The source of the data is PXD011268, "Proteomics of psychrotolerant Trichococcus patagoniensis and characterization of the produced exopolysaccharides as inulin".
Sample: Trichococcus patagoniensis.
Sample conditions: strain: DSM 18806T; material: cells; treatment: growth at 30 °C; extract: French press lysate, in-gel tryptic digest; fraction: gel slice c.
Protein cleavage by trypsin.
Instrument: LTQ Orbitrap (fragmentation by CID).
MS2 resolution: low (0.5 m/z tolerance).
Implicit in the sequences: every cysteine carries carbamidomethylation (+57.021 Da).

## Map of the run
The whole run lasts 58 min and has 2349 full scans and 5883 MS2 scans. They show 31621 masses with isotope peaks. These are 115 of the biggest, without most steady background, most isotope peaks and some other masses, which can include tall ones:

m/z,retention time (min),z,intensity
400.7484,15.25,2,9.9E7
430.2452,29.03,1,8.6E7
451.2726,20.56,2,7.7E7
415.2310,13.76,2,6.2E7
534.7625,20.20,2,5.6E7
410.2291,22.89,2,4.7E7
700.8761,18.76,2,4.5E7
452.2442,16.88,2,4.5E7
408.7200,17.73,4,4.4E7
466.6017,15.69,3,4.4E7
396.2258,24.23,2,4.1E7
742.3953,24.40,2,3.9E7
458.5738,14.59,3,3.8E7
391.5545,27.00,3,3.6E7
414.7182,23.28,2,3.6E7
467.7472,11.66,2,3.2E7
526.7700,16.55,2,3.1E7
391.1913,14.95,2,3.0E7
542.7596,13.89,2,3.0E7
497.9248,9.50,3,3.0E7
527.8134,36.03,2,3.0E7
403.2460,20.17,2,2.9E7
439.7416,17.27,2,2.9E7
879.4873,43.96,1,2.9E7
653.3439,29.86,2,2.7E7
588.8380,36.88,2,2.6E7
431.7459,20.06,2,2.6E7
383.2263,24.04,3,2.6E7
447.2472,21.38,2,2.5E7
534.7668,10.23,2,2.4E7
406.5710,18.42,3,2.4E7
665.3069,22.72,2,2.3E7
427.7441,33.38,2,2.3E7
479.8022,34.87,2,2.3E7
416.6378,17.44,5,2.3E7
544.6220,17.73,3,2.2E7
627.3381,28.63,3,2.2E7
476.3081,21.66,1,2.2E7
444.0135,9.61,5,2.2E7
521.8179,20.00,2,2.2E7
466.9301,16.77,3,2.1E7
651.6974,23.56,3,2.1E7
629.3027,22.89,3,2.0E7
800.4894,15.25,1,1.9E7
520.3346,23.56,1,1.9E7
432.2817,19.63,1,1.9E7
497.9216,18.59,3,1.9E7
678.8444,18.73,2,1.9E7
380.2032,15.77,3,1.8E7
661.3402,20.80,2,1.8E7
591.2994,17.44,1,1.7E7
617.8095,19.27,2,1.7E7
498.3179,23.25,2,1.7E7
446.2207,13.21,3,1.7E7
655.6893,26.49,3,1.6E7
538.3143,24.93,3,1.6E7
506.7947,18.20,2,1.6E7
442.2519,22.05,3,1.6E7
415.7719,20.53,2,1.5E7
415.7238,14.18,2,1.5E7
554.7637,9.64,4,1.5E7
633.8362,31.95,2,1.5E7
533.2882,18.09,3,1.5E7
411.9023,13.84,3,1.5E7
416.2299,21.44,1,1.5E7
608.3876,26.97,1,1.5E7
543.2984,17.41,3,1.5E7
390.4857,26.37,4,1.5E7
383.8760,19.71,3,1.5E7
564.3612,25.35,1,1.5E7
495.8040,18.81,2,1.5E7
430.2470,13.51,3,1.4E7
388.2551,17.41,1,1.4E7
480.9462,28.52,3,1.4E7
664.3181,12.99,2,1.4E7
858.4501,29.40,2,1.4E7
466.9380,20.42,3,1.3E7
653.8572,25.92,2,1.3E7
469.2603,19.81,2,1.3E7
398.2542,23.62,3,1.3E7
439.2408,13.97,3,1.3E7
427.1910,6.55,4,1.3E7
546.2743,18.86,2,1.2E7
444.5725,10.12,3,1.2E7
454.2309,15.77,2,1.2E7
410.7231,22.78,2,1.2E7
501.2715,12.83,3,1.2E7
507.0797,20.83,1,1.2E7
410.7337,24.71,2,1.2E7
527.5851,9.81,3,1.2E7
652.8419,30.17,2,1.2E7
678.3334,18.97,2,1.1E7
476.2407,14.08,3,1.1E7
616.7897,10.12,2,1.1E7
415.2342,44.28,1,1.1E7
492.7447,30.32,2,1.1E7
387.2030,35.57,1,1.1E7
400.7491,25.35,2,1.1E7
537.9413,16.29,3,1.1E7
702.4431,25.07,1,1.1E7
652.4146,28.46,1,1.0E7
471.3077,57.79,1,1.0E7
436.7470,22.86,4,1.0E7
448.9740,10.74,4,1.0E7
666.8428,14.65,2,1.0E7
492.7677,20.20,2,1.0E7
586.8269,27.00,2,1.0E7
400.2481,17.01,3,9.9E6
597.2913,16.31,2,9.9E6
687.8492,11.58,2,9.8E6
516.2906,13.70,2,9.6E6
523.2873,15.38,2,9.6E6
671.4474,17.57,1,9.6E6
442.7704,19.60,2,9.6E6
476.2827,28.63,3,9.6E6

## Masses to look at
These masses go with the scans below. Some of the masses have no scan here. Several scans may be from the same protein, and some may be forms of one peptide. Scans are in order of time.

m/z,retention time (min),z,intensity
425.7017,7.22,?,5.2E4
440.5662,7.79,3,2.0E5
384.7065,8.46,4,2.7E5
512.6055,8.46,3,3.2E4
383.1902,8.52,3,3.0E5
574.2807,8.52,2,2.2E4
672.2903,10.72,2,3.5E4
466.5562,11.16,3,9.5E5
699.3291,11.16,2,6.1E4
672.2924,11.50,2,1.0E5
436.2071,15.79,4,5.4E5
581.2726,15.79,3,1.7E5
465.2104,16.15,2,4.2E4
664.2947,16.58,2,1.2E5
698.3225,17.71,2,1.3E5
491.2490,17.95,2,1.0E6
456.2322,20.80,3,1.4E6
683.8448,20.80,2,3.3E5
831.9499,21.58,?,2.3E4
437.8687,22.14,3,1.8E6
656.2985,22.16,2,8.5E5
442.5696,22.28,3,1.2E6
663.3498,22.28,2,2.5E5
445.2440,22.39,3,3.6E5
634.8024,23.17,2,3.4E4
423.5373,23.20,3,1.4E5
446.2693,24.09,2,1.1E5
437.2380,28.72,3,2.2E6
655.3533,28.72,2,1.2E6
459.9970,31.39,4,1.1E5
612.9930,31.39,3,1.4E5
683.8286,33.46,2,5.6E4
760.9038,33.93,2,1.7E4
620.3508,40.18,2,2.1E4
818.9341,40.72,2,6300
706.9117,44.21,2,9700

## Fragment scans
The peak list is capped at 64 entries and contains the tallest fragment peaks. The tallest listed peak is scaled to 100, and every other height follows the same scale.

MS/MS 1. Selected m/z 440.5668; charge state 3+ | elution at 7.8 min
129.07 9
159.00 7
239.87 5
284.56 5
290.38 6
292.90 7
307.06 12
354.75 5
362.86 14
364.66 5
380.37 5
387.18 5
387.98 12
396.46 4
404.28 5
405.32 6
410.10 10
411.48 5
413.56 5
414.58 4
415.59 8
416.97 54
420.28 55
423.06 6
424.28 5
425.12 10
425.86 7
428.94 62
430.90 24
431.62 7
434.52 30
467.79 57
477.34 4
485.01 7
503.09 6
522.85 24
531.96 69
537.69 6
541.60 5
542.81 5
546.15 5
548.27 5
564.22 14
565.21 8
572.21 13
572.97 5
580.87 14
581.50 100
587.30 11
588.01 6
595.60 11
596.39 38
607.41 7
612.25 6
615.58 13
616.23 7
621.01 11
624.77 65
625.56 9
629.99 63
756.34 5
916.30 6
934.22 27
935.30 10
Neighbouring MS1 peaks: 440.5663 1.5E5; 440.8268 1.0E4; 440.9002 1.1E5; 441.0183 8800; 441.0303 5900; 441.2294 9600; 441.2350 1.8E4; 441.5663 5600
Candidate sequences:
1. ASVKPICEKCK	firm
From: Large ribosomal subunit protein bL36 (rpmJ, A0A2T5IP80)
Annotated peaks:
y9^2: 581.50
y8^2: 531.96
y10^2: 624.77
y7^2: 467.79
y10^3 or y3-H2O: 416.97
b6: 596.39
y7: 934.22
y8-H2O^2: 522.85
y4: 564.22
y5^2: 362.86
y9-H2O^2: 572.21
y9^3: 387.98
y2: 307.06
b10^2: 587.30
y6-H2O^2: 410.10
y7 isotope: 935.30
y1-H2O: 129.07
b2: 159.00
y4-H2O: 546.15
b7: 756.34

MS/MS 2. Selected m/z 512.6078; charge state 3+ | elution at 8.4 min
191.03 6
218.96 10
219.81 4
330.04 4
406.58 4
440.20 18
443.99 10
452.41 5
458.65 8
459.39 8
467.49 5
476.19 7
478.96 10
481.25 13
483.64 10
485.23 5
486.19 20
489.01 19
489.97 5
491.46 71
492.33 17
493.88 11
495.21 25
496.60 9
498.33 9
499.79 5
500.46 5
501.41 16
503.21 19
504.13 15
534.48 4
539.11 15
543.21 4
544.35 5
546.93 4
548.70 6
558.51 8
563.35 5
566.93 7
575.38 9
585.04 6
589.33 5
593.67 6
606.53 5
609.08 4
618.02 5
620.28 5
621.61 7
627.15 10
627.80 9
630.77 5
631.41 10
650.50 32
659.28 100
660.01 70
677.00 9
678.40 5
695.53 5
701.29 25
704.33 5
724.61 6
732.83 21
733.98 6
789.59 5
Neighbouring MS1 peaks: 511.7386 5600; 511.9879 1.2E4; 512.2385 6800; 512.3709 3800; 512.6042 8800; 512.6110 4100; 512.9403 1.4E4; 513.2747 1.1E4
Candidate sequences:
1. AFGKVM[Oxidation]GQGQGPSKK	firm
From: Ribonuclease 3 (rnc, A0A2T5IAF0)
Annotated peaks:
y13^2: 659.28
b6 or y13-H2O^2: 650.50
y7: 701.29
y14^2: 732.83
b5-NH3: 486.19
y14^3: 489.01
b5: 503.21
b11^2: 539.11
b2: 218.96
y9^2: 443.99
y4: 459.39
y11^2: 566.93
a2: 191.03
b5-H2O: 485.23
y12^2: 630.77

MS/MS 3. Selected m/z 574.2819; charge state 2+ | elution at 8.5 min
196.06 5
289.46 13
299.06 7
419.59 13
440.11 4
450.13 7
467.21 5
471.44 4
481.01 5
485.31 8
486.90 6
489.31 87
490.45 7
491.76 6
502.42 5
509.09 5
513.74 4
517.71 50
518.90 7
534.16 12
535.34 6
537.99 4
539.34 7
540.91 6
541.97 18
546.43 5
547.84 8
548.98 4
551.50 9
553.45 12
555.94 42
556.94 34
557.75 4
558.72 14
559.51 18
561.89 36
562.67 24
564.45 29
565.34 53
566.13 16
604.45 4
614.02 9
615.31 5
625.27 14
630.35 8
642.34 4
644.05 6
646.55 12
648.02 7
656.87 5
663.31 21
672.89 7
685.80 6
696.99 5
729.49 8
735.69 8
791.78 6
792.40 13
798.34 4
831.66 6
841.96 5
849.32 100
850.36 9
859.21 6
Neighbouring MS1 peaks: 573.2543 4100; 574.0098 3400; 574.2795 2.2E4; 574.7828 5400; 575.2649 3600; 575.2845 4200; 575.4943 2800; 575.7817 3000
Candidate sequences:
1. LGKGEENMGGR	firm
From: Ribonuclease 3 (rnc, A0A2T5IAF0)
Annotated peaks:
y8: 849.32
y9^2: 489.31
p-H2O^2: 565.34
y10^2: 517.71
y6: 663.31
y7: 792.40
y5: 534.16
y8 isotope: 850.36
b5: 485.31
b3: 299.06
b5-H2O: 467.21

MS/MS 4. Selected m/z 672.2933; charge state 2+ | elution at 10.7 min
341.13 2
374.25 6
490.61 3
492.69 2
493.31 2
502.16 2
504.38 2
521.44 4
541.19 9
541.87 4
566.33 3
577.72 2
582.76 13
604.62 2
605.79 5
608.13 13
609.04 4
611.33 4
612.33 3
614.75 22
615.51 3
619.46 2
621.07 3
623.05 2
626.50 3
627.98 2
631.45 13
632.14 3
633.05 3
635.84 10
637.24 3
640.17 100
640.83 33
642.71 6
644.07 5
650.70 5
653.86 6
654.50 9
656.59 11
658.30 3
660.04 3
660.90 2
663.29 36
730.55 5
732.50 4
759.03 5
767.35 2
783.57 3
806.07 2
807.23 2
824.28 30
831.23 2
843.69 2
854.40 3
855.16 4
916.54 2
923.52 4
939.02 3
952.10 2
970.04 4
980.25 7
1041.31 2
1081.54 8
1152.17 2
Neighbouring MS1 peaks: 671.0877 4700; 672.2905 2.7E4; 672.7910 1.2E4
Candidate sequences:
1. DM[Oxidation]TGVGMM[Oxidation]DAKR	fair
2. DM[Oxidation]TGVGM[Oxidation]MDAKR	speculative
The site of the modification is ambiguous.
From: Elongation factor Ts (tsf, A0A2T5IK99)
Annotated peaks (top candidate):
p-H2O^2: 663.29
y7: 824.28
y11^2: 614.75
y10^2: 541.19
y10: 1081.54
y9: 980.25
y3: 374.25
b8: 855.16
b5-H2O: 502.16
y7-NH3: 807.23
y6: 767.35
b10: 1041.31

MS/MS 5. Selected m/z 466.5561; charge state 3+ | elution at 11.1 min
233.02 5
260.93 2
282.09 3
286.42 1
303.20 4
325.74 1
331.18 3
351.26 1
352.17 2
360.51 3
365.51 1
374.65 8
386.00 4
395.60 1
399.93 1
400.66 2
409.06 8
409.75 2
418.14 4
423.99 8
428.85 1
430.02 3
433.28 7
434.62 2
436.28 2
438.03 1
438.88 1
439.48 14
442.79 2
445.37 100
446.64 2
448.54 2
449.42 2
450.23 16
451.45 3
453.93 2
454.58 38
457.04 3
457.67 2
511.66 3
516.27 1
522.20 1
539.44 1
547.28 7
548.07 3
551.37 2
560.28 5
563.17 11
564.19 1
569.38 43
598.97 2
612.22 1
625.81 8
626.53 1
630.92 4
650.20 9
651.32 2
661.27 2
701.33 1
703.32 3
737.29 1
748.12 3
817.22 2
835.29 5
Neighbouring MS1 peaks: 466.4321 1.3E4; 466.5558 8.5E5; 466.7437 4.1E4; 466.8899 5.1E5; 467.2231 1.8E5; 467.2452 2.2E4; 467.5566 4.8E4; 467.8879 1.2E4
Candidate sequences:
1. M[Oxidation]IDRESSLM[Oxidation]QR	firm
From: Nucleic acid-binding protein (C8U37_101108, A0A2T5IR17)
Annotated peaks:
y9^2: 569.38
y3: 450.23
y4: 563.17
y5: 650.20
b6^2: 374.65
y10^2: 625.81
b7-H2O^2: 409.06
b7: 835.29
a2: 233.02
y2: 303.20
b7^2: 418.14
b5^2: 331.18
b6: 748.12
y8^2: 511.66
b5: 661.27
b7-H2O: 817.22
y5 isotope: 651.32
y4 isotope: 564.19

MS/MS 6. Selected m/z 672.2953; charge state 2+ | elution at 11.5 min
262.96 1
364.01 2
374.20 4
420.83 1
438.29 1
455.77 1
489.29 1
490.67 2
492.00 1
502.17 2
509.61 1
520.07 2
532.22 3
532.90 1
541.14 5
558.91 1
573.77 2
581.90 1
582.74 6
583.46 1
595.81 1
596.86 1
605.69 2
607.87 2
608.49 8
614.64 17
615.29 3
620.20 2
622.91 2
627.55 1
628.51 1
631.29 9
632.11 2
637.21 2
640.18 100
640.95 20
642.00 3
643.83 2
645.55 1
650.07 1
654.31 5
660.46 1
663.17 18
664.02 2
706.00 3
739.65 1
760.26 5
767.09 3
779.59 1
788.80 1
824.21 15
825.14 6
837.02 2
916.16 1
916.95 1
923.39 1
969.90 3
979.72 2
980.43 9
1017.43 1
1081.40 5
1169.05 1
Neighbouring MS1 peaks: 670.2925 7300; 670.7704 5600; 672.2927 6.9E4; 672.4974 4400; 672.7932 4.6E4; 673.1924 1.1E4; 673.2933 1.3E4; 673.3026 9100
Candidate sequences:
1. DM[Oxidation]TGVGM[Oxidation]MDAKR	fair
2. DM[Oxidation]TGVGMM[Oxidation]DAKR	speculative
The site of the modification is ambiguous.
From: Elongation factor Ts (tsf, A0A2T5IK99)
Annotated peaks (top candidate):
p-H2O^2: 663.17
y11^2: 614.64
y7: 824.21
y9: 980.43
y7 isotope: 825.14
y10: 1081.40
y10^2: 541.14
y3: 374.20
y10-H2O^2: 532.22
b7-H2O: 706.00
y6: 767.09
b5-H2O: 502.17
y5: 620.20
y9^2: 490.67

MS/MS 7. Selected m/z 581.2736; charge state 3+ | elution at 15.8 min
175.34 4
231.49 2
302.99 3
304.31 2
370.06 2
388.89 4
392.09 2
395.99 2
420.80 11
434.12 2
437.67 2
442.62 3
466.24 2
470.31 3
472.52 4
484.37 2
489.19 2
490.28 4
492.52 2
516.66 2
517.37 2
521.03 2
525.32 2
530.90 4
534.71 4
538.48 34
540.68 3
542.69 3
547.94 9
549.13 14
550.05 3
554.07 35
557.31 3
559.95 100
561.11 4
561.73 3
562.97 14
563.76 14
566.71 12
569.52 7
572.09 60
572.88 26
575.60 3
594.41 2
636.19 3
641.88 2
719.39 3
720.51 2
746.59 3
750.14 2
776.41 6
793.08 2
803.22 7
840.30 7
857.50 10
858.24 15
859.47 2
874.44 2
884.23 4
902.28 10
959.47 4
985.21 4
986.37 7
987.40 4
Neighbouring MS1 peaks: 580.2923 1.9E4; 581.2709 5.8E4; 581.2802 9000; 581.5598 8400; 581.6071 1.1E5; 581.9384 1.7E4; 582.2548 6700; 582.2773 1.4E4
Candidate sequences:
1. ELRDMTGVGM[Oxidation]M[Oxidation]DAKR	firm
From: Elongation factor Ts (tsf, A0A2T5IK99)
Annotated peaks:
b10^2: 554.07
y14^3: 538.48
y10^2: 549.13
y7^2: 420.80
b8: 902.28
b7: 803.22
y7: 840.30
b9: 959.47
y5: 636.19
y8^2: 470.31
y4: 489.19

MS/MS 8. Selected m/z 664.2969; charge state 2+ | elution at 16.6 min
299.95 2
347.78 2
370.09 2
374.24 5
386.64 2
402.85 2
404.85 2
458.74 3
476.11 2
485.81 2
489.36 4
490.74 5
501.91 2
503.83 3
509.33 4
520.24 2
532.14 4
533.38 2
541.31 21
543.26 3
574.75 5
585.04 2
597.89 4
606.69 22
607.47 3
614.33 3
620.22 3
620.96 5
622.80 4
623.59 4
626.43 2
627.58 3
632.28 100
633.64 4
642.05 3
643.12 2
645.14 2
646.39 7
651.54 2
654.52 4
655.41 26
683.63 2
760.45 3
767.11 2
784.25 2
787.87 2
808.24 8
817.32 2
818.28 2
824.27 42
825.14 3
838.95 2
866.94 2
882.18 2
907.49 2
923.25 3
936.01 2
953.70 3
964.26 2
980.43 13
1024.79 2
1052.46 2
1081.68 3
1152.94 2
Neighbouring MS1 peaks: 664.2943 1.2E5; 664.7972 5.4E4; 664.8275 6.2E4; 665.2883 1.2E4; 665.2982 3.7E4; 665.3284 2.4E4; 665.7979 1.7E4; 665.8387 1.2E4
Candidate sequences:
1. DMTGVGM[Oxidation]MDAKR	fair
2. DMTGVGMM[Oxidation]DAKR	speculative
The site of the modification is ambiguous.
From: Elongation factor Ts (tsf, A0A2T5IK99)
Annotated peaks (top candidate):
y7: 824.27
p-H2O^2: 655.41
y11^2: 606.69
y10^2: 541.31
y9: 980.43
y3: 374.24
y9^2: 490.74
y4: 489.36
y5: 620.22
b6-H2O: 543.26
y10: 1081.68
y7 isotope: 825.14
a5: 476.11

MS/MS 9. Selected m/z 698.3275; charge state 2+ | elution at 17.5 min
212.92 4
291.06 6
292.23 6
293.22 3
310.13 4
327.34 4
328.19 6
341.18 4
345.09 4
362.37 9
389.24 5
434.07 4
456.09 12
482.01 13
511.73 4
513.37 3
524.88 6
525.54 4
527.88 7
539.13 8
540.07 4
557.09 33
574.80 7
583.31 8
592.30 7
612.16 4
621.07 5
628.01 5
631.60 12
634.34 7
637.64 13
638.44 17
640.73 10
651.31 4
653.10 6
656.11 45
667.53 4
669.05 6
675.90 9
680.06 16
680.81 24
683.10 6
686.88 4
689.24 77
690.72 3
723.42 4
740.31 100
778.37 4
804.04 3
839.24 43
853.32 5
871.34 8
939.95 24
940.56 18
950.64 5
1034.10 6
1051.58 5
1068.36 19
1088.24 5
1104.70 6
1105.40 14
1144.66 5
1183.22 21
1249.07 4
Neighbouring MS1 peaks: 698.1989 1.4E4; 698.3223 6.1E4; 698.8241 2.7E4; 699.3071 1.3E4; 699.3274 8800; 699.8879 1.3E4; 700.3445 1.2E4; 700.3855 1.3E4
Candidate sequences:
1. DPDQTVSQYAGSK	firm
From: Elongation factor Ts (tsf, A0A2T5IK99)
Annotated peaks:
y7: 740.31
p-H2O^2: 689.24
b6: 656.11
y8: 839.24
b5: 557.09
y11: 1183.22
y10: 1068.36
y9: 940.56
b10: 1105.40
b4: 456.09
y12^2: 640.73
y4: 362.37
y11-H2O^2: 583.31
b5-H2O: 539.13
b8: 871.34
y11^2: 592.30
y3: 291.06
b3: 328.19
b8-H2O: 853.32
b10-NH3: 1088.24
b2: 212.92
b3-H2O: 310.13
y4-NH3: 345.09

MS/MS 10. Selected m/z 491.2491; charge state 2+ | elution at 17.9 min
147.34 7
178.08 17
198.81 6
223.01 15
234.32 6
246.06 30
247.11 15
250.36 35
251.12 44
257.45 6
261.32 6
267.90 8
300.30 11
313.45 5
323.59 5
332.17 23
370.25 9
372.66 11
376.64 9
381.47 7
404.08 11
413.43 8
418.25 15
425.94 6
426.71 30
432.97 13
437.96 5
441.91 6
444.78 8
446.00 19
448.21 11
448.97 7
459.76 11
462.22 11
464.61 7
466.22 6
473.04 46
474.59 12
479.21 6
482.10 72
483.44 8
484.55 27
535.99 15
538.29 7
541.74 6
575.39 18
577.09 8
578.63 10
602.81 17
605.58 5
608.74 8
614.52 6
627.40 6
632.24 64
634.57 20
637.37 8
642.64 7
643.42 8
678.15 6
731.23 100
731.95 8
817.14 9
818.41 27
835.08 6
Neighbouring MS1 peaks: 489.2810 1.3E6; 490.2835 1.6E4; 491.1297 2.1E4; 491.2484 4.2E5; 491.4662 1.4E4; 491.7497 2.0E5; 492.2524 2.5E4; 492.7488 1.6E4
Candidate sequences:
1. YSVGEGIEK	firm
From: Elongation factor Ts (tsf, A0A2T5IK99)
Annotated peaks:
y7: 731.23
p-H2O^2: 482.10
y6: 632.24
b2: 251.12
y8: 818.41
b3-H2O: 332.17
y4: 446.00
y5: 575.39
b5: 535.99
a2: 223.01

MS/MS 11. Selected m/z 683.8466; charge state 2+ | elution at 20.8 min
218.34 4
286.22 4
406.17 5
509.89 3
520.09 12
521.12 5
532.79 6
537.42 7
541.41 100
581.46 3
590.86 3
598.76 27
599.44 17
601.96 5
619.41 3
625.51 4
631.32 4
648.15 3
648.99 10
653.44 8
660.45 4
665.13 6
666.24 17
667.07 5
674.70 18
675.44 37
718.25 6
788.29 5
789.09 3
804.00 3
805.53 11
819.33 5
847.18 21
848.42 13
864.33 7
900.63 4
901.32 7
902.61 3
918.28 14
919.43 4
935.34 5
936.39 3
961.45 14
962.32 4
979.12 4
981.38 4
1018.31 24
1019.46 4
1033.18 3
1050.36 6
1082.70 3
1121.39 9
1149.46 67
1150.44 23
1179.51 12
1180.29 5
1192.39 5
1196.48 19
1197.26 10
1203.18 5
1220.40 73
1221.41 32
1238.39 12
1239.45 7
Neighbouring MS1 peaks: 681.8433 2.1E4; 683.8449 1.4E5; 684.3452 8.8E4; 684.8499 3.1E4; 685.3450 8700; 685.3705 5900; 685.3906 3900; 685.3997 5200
Candidate sequences:
1. AVDYLRENGMAK	firm
From: Elongation factor Ts (tsf, A0A2T5IK99)
Annotated peaks:
y9^2: 541.41
b11: 1220.40
b10: 1149.46
b11 isotope: 1221.41
y10^2: 598.76
b9: 1018.31
b10 isotope: 1150.44
b7: 847.18
y10: 1196.48
p-H2O^2: 674.70
y8: 918.28
b8: 961.45
y10-NH3: 1179.51
y5: 520.09
y7: 805.53
y6: 648.99
a10: 1121.39
y8-NH3: 901.32
b6: 718.25
y4: 406.17
a11: 1192.39
a7: 819.33
y7-NH3: 788.29
y5 isotope: 521.12
b8 isotope: 962.32
y8 isotope: 919.43
b9 isotope: 1019.46
y11^2: 648.15
y7-NH3 isotope: 789.09

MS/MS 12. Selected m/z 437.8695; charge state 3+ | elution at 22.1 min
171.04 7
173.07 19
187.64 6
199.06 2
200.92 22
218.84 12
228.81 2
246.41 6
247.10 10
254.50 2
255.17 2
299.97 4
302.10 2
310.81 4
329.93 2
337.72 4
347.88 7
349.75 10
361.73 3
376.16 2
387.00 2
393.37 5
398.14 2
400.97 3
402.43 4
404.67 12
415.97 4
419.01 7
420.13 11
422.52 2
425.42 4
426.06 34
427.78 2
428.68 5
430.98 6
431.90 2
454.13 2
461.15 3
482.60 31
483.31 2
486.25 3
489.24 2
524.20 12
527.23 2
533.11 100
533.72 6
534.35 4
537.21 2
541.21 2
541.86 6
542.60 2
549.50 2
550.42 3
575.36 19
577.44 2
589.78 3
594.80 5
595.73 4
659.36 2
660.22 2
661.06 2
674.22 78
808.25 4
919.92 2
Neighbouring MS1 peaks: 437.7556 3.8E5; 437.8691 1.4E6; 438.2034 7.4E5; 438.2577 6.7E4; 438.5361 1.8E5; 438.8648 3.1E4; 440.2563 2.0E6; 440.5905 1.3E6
Candidate sequences:
1. DMTGVGMMDAKR	firm
From: Elongation factor Ts (tsf, A0A2T5IK99)
Annotated peaks:
y10^2: 533.11
y9^2: 482.60
a2: 218.84
y10-H2O^2: 524.20
y7^2: 404.67
y10-H2O^3: 349.75
b2: 247.10
b3: 347.88
y7: 808.25
y4: 489.24

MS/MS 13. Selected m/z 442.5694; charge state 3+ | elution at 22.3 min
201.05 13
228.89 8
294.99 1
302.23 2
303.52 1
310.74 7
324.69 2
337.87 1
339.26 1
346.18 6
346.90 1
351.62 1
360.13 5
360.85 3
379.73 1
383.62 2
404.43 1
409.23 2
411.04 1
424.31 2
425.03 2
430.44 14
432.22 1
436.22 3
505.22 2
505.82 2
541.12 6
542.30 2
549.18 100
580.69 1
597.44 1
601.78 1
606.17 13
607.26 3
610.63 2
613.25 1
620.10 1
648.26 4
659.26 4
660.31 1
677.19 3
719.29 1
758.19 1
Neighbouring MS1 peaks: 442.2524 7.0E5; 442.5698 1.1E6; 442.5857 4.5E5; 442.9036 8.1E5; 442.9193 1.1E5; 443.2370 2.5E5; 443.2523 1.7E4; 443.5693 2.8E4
Candidate sequences:
1. DISM[Oxidation]HIAAINPK	firm
From: Elongation factor Ts (tsf, A0A2T5IK99)
Annotated peaks:
y10^2: 549.18
y11^2: 606.17
a2: 201.05

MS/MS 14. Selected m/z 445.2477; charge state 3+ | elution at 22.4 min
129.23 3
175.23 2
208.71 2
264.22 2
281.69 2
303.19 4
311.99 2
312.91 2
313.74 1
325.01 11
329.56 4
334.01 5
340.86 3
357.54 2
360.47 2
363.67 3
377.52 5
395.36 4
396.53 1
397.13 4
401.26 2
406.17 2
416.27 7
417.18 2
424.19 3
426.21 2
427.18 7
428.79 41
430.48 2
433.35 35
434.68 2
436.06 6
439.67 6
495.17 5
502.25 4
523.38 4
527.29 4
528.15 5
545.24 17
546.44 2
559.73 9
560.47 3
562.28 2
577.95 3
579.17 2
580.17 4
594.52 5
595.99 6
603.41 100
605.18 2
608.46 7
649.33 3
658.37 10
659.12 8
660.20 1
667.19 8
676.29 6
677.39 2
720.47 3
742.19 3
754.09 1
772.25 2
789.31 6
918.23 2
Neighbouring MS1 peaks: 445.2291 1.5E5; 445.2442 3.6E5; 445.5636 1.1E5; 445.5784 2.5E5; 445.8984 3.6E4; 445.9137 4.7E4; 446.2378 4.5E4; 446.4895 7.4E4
Candidate sequences:
1. KSDDVMLELKR	firm
From: acetyl-CoA carboxytransferase (C8U37_10969, A0A2T5IKF8)
Annotated peaks:
y10^2: 603.41
b5 or y4: 545.24
y5: 658.37
y9^2: 559.73
y3: 416.27
b6: 676.29
b7: 789.31
y8^2: 502.25
b6 isotope: 677.39
y3 isotope: 417.18

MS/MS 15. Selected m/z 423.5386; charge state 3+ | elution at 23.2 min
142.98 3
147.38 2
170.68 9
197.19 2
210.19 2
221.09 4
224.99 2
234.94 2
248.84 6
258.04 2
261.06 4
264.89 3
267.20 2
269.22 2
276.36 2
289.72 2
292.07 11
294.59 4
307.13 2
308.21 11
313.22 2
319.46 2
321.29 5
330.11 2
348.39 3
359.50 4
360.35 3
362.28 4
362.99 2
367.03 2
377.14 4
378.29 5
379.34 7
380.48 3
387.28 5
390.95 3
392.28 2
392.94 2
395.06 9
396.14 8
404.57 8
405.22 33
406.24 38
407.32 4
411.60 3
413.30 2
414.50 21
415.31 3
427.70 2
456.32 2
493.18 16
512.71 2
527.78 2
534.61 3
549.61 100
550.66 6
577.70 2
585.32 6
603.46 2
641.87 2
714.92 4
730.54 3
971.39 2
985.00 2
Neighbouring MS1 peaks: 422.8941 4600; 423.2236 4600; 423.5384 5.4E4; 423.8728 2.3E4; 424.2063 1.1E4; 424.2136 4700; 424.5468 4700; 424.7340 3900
Candidate sequences:
1. GILEDYDRCK	firm
From: AGCS family alanine or glycine:cation symporter (C8U37_104116, A0A2T5INT9)
Annotated peaks:
y8^2: 549.61
y7^2: 493.18
b7-H2O^2 or b4-H2O: 395.06
y9^3: 404.57
b5^2: 264.89
b4: 413.30

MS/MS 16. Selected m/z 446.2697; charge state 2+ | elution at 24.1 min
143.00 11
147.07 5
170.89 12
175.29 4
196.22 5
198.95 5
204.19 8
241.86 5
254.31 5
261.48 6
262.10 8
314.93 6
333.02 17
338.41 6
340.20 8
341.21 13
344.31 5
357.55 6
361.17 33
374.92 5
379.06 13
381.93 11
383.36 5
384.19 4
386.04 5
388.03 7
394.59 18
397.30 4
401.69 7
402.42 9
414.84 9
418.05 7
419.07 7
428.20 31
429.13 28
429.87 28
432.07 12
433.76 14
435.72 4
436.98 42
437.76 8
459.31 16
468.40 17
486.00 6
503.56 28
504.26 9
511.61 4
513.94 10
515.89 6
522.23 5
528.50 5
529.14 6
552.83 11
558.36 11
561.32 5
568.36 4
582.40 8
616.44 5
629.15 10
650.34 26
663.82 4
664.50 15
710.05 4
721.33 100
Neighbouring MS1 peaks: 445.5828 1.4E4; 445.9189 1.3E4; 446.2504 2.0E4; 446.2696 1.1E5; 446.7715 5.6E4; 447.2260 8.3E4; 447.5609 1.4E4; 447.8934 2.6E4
Candidate sequences:
1. GIAFDLKK	firm
From: BglG family transcriptional antiterminator (C8U37_10494, A0A2T5INR0)
Annotated peaks:
y6: 721.33
p-H2O^2: 436.98
y6^2: 361.17
y5: 650.34
b2: 170.89
a2: 143.00
b5: 504.26
y1: 147.07

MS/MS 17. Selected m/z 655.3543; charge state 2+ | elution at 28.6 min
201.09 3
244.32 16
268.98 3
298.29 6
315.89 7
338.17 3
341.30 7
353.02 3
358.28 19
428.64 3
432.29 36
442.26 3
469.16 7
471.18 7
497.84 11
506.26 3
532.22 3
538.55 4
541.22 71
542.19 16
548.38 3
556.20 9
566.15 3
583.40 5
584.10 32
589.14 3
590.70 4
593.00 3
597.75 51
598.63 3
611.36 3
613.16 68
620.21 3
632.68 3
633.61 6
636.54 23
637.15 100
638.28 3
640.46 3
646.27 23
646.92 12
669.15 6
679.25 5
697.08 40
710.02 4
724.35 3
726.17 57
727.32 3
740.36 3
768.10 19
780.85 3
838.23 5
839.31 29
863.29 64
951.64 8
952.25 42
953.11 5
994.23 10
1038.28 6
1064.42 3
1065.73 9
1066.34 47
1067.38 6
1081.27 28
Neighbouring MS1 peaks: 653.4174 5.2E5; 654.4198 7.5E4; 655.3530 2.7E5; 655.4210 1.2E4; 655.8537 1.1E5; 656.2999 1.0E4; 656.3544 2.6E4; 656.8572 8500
Candidate sequences:
1. DISMHIAAINPK	firm
From: Elongation factor Ts (tsf, A0A2T5IK99)
Annotated peaks:
y10^2: 541.22
y6: 613.16
y8: 863.29
y7: 726.17
y11^2: 597.75
b10: 1066.34
b9: 952.25
b6: 697.08
y8^2: 432.29
b5: 584.10
b8: 839.31
y10: 1081.27
p-H2O^2: 646.27
b7: 768.10
y3: 358.28
y9^2: 497.84
y9: 994.23
a5: 556.20
b3: 315.89
y4: 471.18
a6: 669.15
b10 isotope: 1067.38
b9 isotope: 953.11
b6-H2O: 679.25
b5-H2O: 566.15
y10-NH3: 1064.42
y7 isotope: 727.32

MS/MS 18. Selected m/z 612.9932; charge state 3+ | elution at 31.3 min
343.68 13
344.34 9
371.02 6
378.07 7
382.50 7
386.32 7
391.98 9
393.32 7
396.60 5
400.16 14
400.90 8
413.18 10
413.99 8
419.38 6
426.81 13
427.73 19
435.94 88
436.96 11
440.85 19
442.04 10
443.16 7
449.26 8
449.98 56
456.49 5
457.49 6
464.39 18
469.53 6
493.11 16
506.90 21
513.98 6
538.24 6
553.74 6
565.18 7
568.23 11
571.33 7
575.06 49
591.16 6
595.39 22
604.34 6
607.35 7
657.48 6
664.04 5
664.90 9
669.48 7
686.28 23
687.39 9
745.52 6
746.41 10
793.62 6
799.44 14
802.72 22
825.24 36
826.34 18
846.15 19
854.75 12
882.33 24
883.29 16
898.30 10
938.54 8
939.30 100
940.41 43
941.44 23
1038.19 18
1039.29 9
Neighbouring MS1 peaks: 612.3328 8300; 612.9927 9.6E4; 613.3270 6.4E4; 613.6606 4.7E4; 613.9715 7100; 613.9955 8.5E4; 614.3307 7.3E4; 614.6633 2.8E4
Candidate sequences:
1. DRNKGDLVGGPAFYLSK	firm
From: AGCS family alanine or glycine:cation symporter (C8U37_104116, A0A2T5INT9)
Annotated peaks:
y9: 939.30
b8^2: 449.98
y9 isotope: 940.41
y7: 825.24
y8: 882.33
b6: 686.28
b15^2: 802.72
b10^2: 506.90
b16^2: 846.15
y7 isotope: 826.34
y8 isotope: 883.29
y4-NH3: 493.11
b7^2: 400.16
b7: 799.44
b6^2: 343.68
b8: 898.30
y7^2: 413.18
b6 isotope: 687.39
b5: 571.33
b4: 513.98

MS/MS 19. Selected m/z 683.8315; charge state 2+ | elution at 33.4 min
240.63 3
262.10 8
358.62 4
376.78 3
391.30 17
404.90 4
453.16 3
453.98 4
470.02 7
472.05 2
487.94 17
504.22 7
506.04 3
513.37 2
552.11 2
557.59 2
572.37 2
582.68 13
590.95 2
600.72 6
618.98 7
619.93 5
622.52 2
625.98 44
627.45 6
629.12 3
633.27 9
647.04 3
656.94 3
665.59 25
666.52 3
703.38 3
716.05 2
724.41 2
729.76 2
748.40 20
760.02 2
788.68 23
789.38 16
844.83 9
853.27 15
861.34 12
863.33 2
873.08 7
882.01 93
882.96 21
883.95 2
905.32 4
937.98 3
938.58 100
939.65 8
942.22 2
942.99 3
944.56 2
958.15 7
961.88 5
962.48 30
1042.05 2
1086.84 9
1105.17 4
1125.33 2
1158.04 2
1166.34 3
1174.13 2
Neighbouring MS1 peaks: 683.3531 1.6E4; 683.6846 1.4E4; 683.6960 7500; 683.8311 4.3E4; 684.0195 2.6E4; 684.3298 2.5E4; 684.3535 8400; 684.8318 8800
Candidate sequences:
1. EAGFTLDEIESR	firm
From: DegV family protein with EDD domain (C8U37_1107, A0A2T5IJW6)
Annotated peaks:
y8: 962.48
y6: 748.40
y3: 391.30
y7: 861.34
y5: 633.27
y2: 262.10
y4: 504.22
b5: 506.04
b8: 863.33
y8-H2O: 944.56

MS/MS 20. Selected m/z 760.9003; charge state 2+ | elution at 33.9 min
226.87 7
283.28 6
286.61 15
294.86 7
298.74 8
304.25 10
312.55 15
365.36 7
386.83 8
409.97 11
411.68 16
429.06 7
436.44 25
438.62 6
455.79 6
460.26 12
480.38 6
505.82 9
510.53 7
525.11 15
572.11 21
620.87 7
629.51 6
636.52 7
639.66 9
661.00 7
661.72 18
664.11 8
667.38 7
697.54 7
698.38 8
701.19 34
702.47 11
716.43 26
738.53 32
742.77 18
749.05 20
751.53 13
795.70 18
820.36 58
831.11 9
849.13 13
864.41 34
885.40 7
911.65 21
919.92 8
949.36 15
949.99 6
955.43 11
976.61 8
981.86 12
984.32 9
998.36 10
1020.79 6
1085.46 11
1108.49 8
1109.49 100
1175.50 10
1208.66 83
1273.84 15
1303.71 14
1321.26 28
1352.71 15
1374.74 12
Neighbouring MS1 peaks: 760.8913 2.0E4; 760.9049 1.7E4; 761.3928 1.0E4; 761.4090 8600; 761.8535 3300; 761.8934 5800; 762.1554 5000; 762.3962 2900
Candidate sequences:
1. AQIVCEPSLSAFAK	firm
From: Ribonuclease 3 (rnc, A0A2T5IAF0)
Annotated peaks:
y10: 1109.49
y11: 1208.66
y8: 820.36
b6: 701.19
y13-H2O^2: 716.43
b5: 572.11
y9: 949.36
b12 or y12-H2O: 1303.71
b13: 1374.74
b10: 1085.46
b9: 998.36
y3: 365.36
y6: 636.52
b8: 885.40

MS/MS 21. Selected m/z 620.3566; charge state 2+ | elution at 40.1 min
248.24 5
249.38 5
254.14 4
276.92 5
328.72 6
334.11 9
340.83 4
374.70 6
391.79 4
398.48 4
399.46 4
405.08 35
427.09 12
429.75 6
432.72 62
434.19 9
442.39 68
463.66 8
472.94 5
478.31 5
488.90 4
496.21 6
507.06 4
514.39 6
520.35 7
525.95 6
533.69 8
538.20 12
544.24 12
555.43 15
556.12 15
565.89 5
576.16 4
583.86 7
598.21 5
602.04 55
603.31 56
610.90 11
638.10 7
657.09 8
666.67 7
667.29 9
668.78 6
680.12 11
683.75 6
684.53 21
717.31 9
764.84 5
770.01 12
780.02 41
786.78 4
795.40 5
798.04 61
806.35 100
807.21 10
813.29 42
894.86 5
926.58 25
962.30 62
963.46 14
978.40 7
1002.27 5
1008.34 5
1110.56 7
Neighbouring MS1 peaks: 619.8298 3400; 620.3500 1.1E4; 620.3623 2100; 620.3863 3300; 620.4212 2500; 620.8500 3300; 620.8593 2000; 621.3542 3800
Candidate sequences:
1. EALLEEIPLGR	firm
From: 3-oxoacyl-[acyl-carrier protein] reductase (C8U37_10734, A0A2T5ILG1)
Annotated peaks:
y4: 442.39
y7: 813.29
y8: 926.58
y6: 684.53
y5: 555.43
b5 or y10^2: 556.12
b5-H2O or y5-NH3: 538.20
b4: 427.09
b6-H2O or y6-NH3: 667.29
y9^2: 520.35
y10: 1110.56
y7-H2O: 795.40

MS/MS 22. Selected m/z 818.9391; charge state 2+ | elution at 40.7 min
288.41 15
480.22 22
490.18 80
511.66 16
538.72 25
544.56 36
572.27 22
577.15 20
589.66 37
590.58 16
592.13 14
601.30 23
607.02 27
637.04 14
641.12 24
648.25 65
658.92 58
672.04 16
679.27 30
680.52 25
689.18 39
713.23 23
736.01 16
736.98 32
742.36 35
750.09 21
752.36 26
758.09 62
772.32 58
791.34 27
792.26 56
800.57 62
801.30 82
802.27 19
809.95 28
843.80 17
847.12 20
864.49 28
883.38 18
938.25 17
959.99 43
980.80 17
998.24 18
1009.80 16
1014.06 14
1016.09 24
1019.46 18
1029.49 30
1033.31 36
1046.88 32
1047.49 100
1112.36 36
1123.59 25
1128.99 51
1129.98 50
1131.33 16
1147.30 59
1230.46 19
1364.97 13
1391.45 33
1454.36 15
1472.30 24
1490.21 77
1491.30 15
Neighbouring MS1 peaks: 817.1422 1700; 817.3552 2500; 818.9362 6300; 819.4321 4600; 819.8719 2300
Candidate sequences:
1. FLSEISLNDQPFVK	firm
From: Elongation factor Ts (tsf, A0A2T5IK99)
Annotated peaks:
y9: 1047.49
y4: 490.18
b10: 1147.30
b7-H2O: 772.32
y12^2: 689.18
b12: 1391.45
p-H2O^2: 809.95
y5-NH3: 601.30
b5-H2O: 572.27
y7: 847.12
b9: 1019.46

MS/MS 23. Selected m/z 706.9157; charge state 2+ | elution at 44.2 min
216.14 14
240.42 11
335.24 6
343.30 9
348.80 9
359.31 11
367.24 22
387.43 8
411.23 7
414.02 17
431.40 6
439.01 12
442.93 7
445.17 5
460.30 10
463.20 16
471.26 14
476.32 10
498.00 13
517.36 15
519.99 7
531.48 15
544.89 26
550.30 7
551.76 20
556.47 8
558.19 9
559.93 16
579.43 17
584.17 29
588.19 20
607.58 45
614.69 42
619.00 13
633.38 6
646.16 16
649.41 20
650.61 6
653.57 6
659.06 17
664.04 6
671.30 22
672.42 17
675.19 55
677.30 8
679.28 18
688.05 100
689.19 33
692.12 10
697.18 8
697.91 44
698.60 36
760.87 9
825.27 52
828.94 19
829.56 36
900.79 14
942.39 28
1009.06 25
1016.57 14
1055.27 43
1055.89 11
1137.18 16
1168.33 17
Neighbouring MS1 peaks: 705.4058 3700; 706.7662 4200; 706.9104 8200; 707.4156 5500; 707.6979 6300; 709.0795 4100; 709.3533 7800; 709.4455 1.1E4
Candidate sequences:
1. M[Oxidation]PILIIQALQEK	firm
From: 3-oxoacyl-[acyl-carrier protein] reductase (C8U37_10734, A0A2T5ILG1)
Annotated peaks:
b7: 825.27
p-H2O^2: 697.91
y9: 1055.27
y7: 829.56
p-NH3^2: 698.60
b5: 584.17
y8: 942.39
y5: 588.19
b6-H2O: 679.28
y10: 1168.33
y4: 517.36
b4: 471.26
b6: 697.18
a4: 442.93
y11^2: 633.38

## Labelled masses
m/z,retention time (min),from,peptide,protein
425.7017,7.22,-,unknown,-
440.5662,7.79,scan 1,ASVKPICEKCK,rpmJ
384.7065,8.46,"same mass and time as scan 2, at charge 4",AFGKVM[Oxidation]GQGQGPSKK,rnc
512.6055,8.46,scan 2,AFGKVM[Oxidation]GQGQGPSKK,rnc
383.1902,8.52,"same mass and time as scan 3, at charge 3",LGKGEENMGGR,rnc
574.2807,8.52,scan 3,LGKGEENMGGR,rnc
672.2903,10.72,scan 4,DM[Oxidation]TGVGMM[Oxidation]DAKR (site uncertain),tsf
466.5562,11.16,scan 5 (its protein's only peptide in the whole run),M[Oxidation]IDRESSLM[Oxidation]QR,Nucleic acid-binding protein (A0A2T5IR17) (rests on one peptide)
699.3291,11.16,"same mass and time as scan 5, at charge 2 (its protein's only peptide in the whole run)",M[Oxidation]IDRESSLM[Oxidation]QR,Nucleic acid-binding protein (A0A2T5IR17) (rests on one peptide)
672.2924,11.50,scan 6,DM[Oxidation]TGVGM[Oxidation]MDAKR (site uncertain),tsf
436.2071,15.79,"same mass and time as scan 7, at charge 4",ELRDMTGVGM[Oxidation]M[Oxidation]DAKR,tsf
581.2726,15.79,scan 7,ELRDMTGVGM[Oxidation]M[Oxidation]DAKR,tsf
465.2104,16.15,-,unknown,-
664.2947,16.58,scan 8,DMTGVGM[Oxidation]MDAKR (site uncertain),tsf
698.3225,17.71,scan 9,DPDQTVSQYAGSK,tsf
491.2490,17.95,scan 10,YSVGEGIEK,tsf
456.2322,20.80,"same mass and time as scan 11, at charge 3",AVDYLRENGMAK,tsf
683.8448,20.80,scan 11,AVDYLRENGMAK,tsf
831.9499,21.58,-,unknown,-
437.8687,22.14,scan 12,DMTGVGMMDAKR,tsf
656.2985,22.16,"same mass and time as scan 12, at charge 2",DMTGVGMMDAKR,tsf
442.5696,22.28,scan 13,DISM[Oxidation]HIAAINPK,tsf
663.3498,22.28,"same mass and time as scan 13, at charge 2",DISM[Oxidation]HIAAINPK,tsf
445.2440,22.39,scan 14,KSDDVMLELKR,acetyl-CoA carboxytransferase (A0A2T5IKF8)
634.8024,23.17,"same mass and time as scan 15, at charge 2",GILEDYDRCK,AGCS family alanine or glycine:cation symporter (A0A2T5INT9)
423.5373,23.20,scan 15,GILEDYDRCK,AGCS family alanine or glycine:cation symporter (A0A2T5INT9)
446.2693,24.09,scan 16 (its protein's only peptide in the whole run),GIAFDLKK,BglG family transcriptional antiterminator (A0A2T5INR0) (rests on one peptide)
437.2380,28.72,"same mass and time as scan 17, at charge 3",DISMHIAAINPK,tsf
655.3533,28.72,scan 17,DISMHIAAINPK,tsf
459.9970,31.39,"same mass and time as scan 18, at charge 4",DRNKGDLVGGPAFYLSK,AGCS family alanine or glycine:cation symporter (A0A2T5INT9)
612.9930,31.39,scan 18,DRNKGDLVGGPAFYLSK,AGCS family alanine or glycine:cation symporter (A0A2T5INT9)
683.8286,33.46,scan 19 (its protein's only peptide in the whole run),EAGFTLDEIESR,DegV family protein with EDD domain (A0A2T5IJW6) (rests on one peptide)
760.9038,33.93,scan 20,AQIVCEPSLSAFAK,rnc
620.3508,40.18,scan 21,EALLEEIPLGR,3-oxoacyl-[acyl-carrier protein] reductase (A0A2T5ILG1)
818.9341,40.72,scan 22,FLSEISLNDQPFVK,tsf
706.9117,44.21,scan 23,M[Oxidation]PILIIQALQEK,3-oxoacyl-[acyl-carrier protein] reductase (A0A2T5ILG1)

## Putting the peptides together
- Scans 2, 3 and 20: 3 peptides of Ribonuclease 3 (rnc, A0A2T5IAF0). These scans cover residues 79-92, 102-112 and 199-213 of its 229 residues.
- Scans 4, 6, 7, 8, 9, 10, 11, 12, 13, 17 and 22: 7 peptides of Elongation factor Ts (tsf, A0A2T5IK99). These scans cover residues 11-25, 37-48, 179-190, 234-260 and 270-278 of its 293 residues.
- Scans 15 and 18: 2 peptides of AGCS family alanine or glycine:cation symporter (C8U37_104116, A0A2T5INT9). These scans cover residues 128-144 and 440-449 of its 461 residues.
- Scans 21 and 23: 2 peptides of 3-oxoacyl-[acyl-carrier protein] reductase (C8U37_10734, A0A2T5ILG1). These scans cover residues 111-122 and 196-206 of its 241 residues.